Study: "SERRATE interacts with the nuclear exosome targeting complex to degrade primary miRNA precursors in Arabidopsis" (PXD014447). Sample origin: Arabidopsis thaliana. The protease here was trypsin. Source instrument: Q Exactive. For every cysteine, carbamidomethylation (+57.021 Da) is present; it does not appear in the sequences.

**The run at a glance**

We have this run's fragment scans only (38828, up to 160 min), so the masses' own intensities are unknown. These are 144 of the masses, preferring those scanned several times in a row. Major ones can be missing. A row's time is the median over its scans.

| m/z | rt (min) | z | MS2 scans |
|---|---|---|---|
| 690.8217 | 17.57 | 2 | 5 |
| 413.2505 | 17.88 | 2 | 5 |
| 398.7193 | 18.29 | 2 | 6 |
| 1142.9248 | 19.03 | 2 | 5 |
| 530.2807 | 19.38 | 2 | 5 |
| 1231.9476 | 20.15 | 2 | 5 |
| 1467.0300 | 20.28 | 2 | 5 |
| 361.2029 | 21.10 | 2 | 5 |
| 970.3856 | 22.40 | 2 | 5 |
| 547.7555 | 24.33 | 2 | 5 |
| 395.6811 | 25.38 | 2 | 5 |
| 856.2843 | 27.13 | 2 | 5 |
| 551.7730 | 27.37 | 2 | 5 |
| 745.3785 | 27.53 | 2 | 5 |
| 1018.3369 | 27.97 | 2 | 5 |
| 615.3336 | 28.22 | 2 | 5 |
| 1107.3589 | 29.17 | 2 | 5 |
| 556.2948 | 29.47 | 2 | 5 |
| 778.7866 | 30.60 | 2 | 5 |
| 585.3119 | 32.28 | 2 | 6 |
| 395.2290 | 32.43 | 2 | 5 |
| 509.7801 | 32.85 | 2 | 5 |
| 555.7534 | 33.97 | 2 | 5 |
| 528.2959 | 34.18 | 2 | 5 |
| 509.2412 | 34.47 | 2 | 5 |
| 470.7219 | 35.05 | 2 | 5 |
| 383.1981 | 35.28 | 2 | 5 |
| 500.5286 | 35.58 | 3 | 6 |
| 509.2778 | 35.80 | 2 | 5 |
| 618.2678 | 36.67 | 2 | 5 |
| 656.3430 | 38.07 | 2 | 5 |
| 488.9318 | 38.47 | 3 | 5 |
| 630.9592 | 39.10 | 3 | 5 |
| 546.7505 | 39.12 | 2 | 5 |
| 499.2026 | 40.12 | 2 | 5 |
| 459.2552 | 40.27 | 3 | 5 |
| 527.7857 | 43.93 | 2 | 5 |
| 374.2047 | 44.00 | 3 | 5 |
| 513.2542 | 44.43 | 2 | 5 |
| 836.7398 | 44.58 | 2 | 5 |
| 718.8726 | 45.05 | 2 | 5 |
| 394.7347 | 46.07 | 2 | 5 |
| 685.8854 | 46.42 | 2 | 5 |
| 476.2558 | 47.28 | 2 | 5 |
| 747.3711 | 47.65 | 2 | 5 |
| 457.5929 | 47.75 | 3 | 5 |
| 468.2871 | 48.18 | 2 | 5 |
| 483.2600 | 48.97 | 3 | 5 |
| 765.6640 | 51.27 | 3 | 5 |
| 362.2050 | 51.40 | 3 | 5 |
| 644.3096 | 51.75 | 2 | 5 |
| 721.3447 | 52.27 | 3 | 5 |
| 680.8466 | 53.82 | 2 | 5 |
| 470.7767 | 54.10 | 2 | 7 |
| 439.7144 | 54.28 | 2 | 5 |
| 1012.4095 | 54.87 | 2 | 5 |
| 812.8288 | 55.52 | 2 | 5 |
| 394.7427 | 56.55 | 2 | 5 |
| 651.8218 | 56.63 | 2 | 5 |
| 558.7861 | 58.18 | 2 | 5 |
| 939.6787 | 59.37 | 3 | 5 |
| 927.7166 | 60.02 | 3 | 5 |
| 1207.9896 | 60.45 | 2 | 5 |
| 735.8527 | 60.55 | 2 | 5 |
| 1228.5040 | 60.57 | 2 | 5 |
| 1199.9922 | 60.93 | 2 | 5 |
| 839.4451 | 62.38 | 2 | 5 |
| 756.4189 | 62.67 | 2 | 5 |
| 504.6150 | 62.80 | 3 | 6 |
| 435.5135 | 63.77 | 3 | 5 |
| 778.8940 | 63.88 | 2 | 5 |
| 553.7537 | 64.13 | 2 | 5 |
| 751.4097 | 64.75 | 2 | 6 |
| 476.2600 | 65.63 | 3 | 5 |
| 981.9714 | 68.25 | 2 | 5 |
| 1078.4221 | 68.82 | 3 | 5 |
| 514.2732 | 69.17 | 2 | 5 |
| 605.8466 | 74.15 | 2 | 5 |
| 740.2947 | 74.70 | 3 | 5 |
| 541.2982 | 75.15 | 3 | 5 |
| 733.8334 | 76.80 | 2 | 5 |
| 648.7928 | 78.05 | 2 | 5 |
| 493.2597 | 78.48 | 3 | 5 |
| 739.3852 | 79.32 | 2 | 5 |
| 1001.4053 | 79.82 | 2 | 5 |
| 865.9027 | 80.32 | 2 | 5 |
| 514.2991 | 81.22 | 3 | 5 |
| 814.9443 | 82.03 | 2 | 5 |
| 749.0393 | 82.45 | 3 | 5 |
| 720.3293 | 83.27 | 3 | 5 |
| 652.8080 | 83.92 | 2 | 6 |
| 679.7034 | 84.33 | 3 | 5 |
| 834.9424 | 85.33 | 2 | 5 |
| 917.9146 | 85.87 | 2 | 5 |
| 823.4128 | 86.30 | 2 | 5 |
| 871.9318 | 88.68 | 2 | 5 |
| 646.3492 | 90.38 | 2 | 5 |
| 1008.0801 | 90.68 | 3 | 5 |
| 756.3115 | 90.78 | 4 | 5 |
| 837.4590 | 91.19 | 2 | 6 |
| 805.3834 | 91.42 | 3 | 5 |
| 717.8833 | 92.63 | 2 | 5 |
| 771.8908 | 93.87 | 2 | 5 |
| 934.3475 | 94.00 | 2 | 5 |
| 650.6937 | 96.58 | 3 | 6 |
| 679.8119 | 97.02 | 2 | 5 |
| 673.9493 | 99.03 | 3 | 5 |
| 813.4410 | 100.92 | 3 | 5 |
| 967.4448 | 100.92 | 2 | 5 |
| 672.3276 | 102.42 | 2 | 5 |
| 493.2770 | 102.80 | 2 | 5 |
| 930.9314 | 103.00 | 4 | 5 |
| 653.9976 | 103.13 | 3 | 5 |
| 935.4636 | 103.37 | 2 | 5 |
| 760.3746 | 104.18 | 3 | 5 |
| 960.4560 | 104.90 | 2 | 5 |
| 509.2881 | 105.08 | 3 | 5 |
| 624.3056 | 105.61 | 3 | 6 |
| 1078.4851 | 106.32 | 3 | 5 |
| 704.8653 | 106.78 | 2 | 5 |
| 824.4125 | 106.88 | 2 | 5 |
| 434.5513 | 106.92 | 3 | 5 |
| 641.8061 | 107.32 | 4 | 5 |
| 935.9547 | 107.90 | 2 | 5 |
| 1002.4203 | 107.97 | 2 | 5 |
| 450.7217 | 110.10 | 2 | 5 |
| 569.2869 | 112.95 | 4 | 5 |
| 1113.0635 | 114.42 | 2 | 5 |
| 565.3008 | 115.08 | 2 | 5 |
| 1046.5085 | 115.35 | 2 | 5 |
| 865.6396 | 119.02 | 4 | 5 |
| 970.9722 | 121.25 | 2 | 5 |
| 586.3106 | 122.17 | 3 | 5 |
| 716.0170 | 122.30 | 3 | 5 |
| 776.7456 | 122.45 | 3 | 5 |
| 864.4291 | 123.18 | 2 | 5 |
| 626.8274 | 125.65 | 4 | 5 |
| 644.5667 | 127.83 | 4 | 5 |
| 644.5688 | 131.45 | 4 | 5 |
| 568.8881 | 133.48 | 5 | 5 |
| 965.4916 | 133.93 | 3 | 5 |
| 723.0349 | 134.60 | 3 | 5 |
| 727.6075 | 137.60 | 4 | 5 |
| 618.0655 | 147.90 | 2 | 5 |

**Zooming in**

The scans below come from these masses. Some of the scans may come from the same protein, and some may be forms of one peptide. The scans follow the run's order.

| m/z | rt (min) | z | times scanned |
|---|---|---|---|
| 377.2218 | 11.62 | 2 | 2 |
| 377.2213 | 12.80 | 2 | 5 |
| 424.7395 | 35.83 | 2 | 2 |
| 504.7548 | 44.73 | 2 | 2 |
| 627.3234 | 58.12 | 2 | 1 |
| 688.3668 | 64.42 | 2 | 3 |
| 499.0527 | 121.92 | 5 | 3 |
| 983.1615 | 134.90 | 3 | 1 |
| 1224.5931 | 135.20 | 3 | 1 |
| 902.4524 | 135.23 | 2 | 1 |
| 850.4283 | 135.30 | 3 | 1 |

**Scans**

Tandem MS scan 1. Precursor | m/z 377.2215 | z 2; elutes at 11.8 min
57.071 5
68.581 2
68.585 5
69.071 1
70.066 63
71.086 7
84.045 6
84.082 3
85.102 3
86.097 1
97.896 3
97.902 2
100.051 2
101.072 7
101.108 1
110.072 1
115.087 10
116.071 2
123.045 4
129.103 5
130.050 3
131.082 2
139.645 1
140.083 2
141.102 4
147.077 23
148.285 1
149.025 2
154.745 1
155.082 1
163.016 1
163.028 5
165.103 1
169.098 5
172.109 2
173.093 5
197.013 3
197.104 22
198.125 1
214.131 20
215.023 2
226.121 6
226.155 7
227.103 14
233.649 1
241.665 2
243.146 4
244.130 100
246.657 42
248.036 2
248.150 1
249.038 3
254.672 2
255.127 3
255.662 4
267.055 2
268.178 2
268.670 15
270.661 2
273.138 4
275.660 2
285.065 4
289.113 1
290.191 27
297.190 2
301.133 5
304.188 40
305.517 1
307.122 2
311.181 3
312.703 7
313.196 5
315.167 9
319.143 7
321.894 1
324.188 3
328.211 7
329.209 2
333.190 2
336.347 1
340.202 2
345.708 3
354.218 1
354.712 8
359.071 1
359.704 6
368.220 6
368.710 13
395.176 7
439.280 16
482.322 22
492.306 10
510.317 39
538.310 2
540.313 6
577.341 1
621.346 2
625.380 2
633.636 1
Hits:
1. GRPKAPQ (prob. 0.85)
Peak annotations:
- immonium P, 70.066
- immonium Q-17, 84.045
- immonium K-17, 84.082
- immonium Q, 101.072
- immonium K, 101.108
- y1-17, 130.050
- int(AP-28), 141.102
- y1, 147.077
- int(AP), 169.098
- b2-17, 197.104
- b2, 214.131
- y2-18, 226.121
- int(PK), 226.155
- y2-17, 227.103
- y2, 244.130
- b5-18^2, 246.657
- b5^2, 255.662
- y5^2, 270.661
- int(PKA), 297.190
- b6^2, 304.188
- b3, 311.181
- y3, 315.167
- y6-17^2, 340.202
- precursor-18^2, 368.220
- precursor-17^2, 368.710
- b4, 439.280
- a5, 482.322
- b5-18, 492.306
- b5, 510.317
- y5, 540.313

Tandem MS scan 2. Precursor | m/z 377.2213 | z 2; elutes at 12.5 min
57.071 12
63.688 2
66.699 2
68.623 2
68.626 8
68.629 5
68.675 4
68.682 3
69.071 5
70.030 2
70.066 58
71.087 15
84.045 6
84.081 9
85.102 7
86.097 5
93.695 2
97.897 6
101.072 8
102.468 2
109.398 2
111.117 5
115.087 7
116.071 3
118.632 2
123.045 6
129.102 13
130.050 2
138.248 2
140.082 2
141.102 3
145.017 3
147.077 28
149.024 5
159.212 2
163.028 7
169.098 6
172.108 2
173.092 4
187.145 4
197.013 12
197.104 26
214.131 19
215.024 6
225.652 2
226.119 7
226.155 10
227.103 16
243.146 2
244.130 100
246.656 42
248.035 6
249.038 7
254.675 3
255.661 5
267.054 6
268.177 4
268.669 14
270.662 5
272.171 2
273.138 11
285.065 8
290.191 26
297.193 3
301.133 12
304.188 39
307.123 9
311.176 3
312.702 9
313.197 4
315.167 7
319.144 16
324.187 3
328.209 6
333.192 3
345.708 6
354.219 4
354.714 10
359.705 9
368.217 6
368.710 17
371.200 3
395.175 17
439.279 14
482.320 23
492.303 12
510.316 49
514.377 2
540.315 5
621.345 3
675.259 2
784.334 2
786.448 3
The same precursor as scan 1. The peaks in common include scan 1's b5, b5^2, b6^2, y1, y2, y3, y5 and y5^2.
Hits:
1. GRPKAPQ (prob. 0.75)
Peak annotations:
- immonium P, 70.066
- immonium Q-17, 84.045
- immonium K-17, 84.081
- immonium Q, 101.072
- y1-17, 130.050
- int(AP-28), 141.102
- y1, 147.077
- int(AP), 169.098
- b2-17, 197.104
- b2, 214.131
- y2-18, 226.119
- int(PK), 226.155
- y2-17, 227.103
- y2, 244.130
- b5-18^2, 246.656
- b5^2, 255.661
- y5^2, 270.662
- int(PKA), 297.193
- b6^2, 304.188
- y3, 315.167
- precursor-18^2, 368.217
- precursor-17^2, 368.710
- b4, 439.279
- a5, 482.320
- b5-18, 492.303
- b5, 510.316
- y5, 540.315

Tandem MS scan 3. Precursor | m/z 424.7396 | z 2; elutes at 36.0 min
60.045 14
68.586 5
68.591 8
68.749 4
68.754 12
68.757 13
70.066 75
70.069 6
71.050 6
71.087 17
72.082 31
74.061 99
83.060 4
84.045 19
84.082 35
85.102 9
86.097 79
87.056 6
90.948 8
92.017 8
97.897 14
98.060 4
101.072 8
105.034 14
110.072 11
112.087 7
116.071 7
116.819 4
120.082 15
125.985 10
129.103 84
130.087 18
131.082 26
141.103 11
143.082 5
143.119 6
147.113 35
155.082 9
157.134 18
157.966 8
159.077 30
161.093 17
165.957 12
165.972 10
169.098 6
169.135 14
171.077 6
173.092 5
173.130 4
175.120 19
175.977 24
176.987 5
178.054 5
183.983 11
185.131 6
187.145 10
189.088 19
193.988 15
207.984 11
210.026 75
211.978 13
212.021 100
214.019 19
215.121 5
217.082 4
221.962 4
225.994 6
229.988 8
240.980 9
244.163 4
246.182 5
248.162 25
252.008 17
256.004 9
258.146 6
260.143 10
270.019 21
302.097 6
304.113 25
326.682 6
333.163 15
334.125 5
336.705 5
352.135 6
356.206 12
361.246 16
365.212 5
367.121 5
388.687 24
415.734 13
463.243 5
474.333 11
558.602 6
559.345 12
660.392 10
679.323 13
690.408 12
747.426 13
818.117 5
Hits:
1. TGSEILTK (prob. 0.99)
Peak annotations:
- immonium S, 60.045
- a1, 74.061
- immonium E-18, 84.045
- immonium K-17, 84.082
- immonium L/I, 86.097
- y1-18, 129.103
- y1-17, 130.087
- a2, 131.082
- y1, 147.113
- b2, 159.077
- y2, 248.162
- y6-18^2, 336.705
- y3, 361.246
- y7-18^2, 365.212
- precursor-18^2, 415.734
- y4, 474.333
- y6, 690.408
- y7, 747.426

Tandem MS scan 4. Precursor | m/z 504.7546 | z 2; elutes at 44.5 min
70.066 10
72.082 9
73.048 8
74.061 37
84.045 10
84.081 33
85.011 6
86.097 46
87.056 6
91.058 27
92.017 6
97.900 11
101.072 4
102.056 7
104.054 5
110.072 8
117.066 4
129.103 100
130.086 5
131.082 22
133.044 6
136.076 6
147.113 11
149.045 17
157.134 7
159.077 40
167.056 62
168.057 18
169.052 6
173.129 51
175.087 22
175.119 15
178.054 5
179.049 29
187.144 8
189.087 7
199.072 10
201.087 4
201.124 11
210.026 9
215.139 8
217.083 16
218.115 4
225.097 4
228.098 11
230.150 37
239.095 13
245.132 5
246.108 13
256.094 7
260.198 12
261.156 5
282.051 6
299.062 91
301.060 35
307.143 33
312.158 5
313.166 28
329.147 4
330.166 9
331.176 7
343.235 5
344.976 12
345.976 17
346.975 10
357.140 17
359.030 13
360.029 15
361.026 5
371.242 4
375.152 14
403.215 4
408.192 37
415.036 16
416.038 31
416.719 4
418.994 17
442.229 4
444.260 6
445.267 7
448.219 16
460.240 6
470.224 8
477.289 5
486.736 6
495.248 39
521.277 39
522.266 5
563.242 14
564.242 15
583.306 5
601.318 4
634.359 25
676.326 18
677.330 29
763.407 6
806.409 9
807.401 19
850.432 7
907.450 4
Relative to scan 3, the neutral mass is about 160.03 Da heavier. Shared peaks include scan 3's b2. Moved by the same mass: scan 3's y1 to 307.143 (y2 here), y2 to 408.192 (y3 here), y3 to 521.277 (y4 here), y4 to 634.359 (y5 here), y6 to 850.432 (y7 here).
Hits:
1. TGSEILTKC (prob. 0.99)
Peak annotations:
- a1, 74.061
- immonium E-18, 84.045
- immonium K-17, 84.081
- immonium L/I, 86.097
- immonium E, 102.056
- a2, 131.082
- immonium C(cam), 133.044
- b2, 159.077
- y1, 179.049
- a3, 218.115
- b3-18, 228.098
- b3, 246.108
- y2, 307.143
- int(SEI-18), 312.158
- int(SEI), 330.166
- int(LTK), 343.235
- b4-18, 357.140
- b4, 375.152
- y3, 408.192
- y7-18^2, 416.719
- b5-18, 470.224
- y4, 521.277
- b6-18, 583.306
- b6, 601.318
- y5, 634.359
- y6, 763.407
- y7, 850.432
- y8, 907.450

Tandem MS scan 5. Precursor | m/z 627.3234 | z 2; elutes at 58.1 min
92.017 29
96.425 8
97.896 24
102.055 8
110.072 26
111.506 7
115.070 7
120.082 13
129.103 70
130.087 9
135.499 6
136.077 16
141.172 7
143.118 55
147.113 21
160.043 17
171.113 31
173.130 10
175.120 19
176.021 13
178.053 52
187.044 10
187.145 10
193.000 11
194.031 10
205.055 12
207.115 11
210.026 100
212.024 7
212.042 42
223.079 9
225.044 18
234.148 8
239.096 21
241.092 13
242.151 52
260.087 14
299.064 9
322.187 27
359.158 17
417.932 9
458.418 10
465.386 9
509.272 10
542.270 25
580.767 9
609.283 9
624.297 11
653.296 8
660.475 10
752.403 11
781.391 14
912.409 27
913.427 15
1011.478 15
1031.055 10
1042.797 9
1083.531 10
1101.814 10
Hits:
1. GIAVCKDGASFK at M+1 (prob. 0.99)
Peak annotations:
- immonium F, 120.082
- y1-18, 129.103
- y1-17, 130.087
- a2, 143.118
- y1, 147.113
- b2, 171.113
- b3, 242.151
- y5, 509.272
- y6, 624.297
- y7, 752.403
- y8, 912.409
- y9, 1011.478

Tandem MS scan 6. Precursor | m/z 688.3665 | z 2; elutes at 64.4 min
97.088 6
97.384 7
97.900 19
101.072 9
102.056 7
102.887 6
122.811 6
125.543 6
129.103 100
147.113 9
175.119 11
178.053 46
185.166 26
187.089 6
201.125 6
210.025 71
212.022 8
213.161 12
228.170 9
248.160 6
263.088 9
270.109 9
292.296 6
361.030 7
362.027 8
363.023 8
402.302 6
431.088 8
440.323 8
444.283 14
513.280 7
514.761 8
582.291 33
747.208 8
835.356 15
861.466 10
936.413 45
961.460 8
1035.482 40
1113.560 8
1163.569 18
Hits:
1. LVKVTEECLER (prob. 0.99)
Peak annotations:
- immonium E, 102.056
- y1, 175.119
- a2, 185.166
- b2, 213.161
- b4, 440.323
- y9^2, 582.291
- y6, 835.356
- y7, 936.413
- y8, 1035.482
- y9, 1163.569

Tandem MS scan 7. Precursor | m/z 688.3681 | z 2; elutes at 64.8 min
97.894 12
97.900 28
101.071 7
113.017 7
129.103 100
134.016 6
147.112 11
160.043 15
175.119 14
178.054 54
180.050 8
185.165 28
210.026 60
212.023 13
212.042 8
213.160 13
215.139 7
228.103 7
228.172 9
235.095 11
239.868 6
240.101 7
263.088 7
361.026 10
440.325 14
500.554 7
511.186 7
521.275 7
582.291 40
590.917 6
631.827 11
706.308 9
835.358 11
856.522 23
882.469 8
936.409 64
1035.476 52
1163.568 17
The same precursor as scan 6 and at about the same time. Recurring here: that scan's b2, b4, y1, y6, y7, y8, y9 and y9^2.
Hits:
1. LVKVTEECLER (prob. 0.99)
Peak annotations:
- y1, 175.119
- a2, 185.165
- b2, 213.160
- b4, 440.325
- y9^2, 582.291
- y10^2, 631.827
- y5, 706.308
- y6, 835.358
- y7, 936.409
- y8, 1035.476
- y9, 1163.568

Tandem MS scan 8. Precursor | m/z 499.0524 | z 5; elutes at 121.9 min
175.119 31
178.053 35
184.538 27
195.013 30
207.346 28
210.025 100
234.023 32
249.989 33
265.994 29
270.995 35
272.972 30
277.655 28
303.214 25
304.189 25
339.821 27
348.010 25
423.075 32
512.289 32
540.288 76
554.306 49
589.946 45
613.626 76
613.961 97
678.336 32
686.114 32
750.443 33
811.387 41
Hits: unidentified

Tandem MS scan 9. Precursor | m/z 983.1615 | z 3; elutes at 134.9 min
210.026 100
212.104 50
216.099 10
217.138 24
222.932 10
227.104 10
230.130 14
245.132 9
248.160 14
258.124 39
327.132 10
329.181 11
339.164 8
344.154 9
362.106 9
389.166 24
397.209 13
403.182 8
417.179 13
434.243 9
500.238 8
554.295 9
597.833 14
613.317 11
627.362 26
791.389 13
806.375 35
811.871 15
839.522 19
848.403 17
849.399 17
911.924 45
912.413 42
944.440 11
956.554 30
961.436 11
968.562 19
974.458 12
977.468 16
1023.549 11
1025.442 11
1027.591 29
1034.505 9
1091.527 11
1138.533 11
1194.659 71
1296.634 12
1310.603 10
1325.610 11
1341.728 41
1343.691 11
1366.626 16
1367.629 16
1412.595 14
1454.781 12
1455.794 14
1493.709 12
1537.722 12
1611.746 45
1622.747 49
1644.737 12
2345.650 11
Hits:
1. AWMAAQDQPHENLIFPEEVLPRGNAL at M+1 (prob. 0.75)
2. AWMAAQDQPHEN[Deamidated]LIFPEEVLPRGNAL (prob. 0.10)
The 1 Da shift has two readings: isotope or deamidation.
Peak annotations, taking the likeliest candidate:
- a2, 230.130
- b2, 258.124
- b3, 389.166
- y11^2, 597.833
- y6, 627.362
- y8, 839.522
- y9, 968.562
- y11, 1194.659
- y12, 1341.728

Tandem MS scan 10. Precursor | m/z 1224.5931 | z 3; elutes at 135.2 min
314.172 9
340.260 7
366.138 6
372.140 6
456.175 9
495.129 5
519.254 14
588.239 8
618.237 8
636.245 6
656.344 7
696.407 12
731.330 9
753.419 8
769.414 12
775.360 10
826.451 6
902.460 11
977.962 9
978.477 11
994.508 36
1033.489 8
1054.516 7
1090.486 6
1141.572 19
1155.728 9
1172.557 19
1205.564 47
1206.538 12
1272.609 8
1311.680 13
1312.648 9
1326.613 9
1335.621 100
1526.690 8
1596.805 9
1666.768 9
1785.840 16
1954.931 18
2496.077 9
Hits:
1. IIIFDENGVPYPDDQPCTGEVGLFPQHLGATDR at M+1 (prob. 0.85)
Peak annotations:
- b3, 340.260
- int(PDDQ), 456.175
- y5, 519.254
- y12^2, 656.344
- b8, 902.460
- y18^2, 977.962
- y9, 994.508
- y19-17^2, 1033.489
- y10, 1141.572
- y22^2, 1205.564
- y12, 1311.680
- y24-18^2, 1326.613
- y24^2, 1335.621
- y28-17^2, 1526.690
- y15, 1596.805
- y18, 1954.931

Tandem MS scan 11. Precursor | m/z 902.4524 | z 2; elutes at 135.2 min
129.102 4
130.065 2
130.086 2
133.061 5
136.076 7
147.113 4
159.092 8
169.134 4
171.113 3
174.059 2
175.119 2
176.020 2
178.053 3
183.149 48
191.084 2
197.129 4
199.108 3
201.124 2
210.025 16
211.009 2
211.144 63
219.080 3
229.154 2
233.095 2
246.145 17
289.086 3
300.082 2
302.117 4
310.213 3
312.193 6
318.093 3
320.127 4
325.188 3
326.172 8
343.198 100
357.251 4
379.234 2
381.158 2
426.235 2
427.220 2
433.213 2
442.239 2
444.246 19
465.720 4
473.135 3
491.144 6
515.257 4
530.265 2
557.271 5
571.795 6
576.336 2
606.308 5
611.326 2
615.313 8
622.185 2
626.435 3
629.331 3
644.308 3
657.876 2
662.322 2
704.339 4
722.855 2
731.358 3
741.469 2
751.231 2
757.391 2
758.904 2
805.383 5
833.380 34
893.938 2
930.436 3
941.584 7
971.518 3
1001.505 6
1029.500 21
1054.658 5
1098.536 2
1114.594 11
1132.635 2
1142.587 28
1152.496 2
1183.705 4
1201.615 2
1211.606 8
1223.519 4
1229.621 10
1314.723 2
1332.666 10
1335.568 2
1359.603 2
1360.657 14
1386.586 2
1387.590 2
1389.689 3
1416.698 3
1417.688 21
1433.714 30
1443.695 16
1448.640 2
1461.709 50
Hits:
1. GIDRDFEPVLSMTPLN (prob. 0.99)
Peak annotations:
- y1, 133.061
- int(PV-28), 169.134
- b2, 171.113
- int(PL-28), 183.149
- int(SM-28), 191.084
- int(PV), 197.129
- int(TP), 199.108
- int(LS), 201.124
- int(PL), 211.144
- int(SM), 219.080
- int(MT), 233.095
- y2, 246.145
- int(SMT-18), 302.117
- int(PVL), 310.213
- int(TPL), 312.193
- int(SMT), 320.127
- y3-18, 325.188
- y3-17, 326.172
- y3, 343.198
- y4-18, 426.235
- y4-17, 427.220
- int(LSMT), 433.213
- b4, 442.239
- y4, 444.246
- b8^2, 465.720
- b9^2, 515.257
- b5, 557.271
- b10^2, 571.795
- b11-18^2, 606.308
- b11^2, 615.313
- int(PVLSMT), 629.331
- y6-18, 644.308
- y6, 662.322
- b6, 704.339
- b13^2, 731.358
- y7-18, 757.391
- a7, 805.383
- b7, 833.380
- precursor-17^2, 893.938
- b8, 930.436
- y9, 971.518
- a9, 1001.505
- b9, 1029.500
- a10, 1114.594
- b10, 1142.587
- b11-18, 1211.606
- b11, 1229.621
- a12, 1332.666
- b12, 1360.657
- a13, 1433.714
- b13-18, 1443.695
- b13, 1461.709

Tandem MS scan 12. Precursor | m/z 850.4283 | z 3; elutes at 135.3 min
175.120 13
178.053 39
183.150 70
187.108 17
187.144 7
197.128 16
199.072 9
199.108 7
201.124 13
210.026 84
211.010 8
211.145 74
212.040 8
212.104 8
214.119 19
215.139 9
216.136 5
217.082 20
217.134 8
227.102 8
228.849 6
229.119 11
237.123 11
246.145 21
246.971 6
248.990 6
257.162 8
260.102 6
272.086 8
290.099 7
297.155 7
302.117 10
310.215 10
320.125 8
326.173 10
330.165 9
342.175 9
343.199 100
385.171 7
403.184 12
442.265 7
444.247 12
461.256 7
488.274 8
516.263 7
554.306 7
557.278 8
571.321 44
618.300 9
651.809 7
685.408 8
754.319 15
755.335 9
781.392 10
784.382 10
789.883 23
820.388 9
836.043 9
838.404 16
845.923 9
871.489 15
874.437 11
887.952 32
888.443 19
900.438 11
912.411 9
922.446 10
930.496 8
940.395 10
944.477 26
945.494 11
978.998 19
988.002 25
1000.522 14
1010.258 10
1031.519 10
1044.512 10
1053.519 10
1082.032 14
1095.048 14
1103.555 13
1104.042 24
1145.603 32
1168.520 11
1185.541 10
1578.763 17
Relative to scan 11, the neutral mass is about 745.37 Da heavier. Shared peaks include that scan's y2, y3 and y4. Moved by the same mass, divided by the ion's charge: scan 11's b7 to 1578.763 (b15 here), b8^2 to 838.404 (b16^2 here), b9^2 to 887.952 (b17^2 here), b10^2 to 944.477 (b18^2 here), b11^2 to 988.002 (b19^2 here).
Hits:
1. AAAAGFEKGIDRDFEPVLSMTPLN (prob. 0.99)
Peak annotations:
- b3, 214.119
- y2-17, 229.119
- y2, 246.145
- int(PVL), 310.215
- y3-17, 326.173
- b5, 342.175
- y3, 343.199
- y4, 444.247
- b11^2, 516.263
- y5-18, 557.278
- b7, 618.300
- b15^2, 789.883
- b16^2, 838.404
- b17^2, 887.952
- b18^2, 944.477
- b19-18^2, 978.998
- b19^2, 988.002
- b11, 1031.519
- b20-18^2, 1044.512
- b20^2, 1053.519
- b21-18^2, 1095.048
- b21^2, 1104.042
- b15, 1578.763

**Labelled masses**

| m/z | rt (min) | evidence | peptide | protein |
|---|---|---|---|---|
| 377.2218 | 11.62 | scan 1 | GRPKAPQ | - |
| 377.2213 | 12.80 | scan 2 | GRPKAPQ (uncertain) | - |
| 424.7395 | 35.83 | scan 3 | TGSEILTK | MAP1B |
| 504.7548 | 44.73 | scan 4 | TGSEILTKC | MAP1B |
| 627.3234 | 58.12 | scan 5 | GIAVCKDGASFK at M+1 | MAP1B |
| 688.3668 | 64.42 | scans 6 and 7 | LVKVTEECLER | MAP1B |
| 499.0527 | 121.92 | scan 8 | no label | - |
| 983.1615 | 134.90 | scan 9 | AWMAAQDQPHENLIFPEEVLPRGNAL at M+1 (uncertain) | psbD |
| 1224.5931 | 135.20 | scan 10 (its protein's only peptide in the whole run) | IIIFDENGVPYPDDQPCTGEVGLFPQHLGATDR at M+1 | AAE18 (rests on one peptide) |
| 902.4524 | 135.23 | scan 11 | GIDRDFEPVLSMTPLN | psbC |
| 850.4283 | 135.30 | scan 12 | AAAAGFEKGIDRDFEPVLSMTPLN | psbC |

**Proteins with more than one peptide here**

- Scans 3, 4, 5, 6 and 7: 4 peptides of Methionine aminopeptidase 1B, chloroplastic (MAP1B, Q9FV52). These scans cover residues 244-266 and 361-369 of its 369 residues.
- Scans 11 and 12: 2 peptides of Photosystem II CP43 reaction center protein (psbC, P56778). These scans cover residues 450-473 of its 473 residues.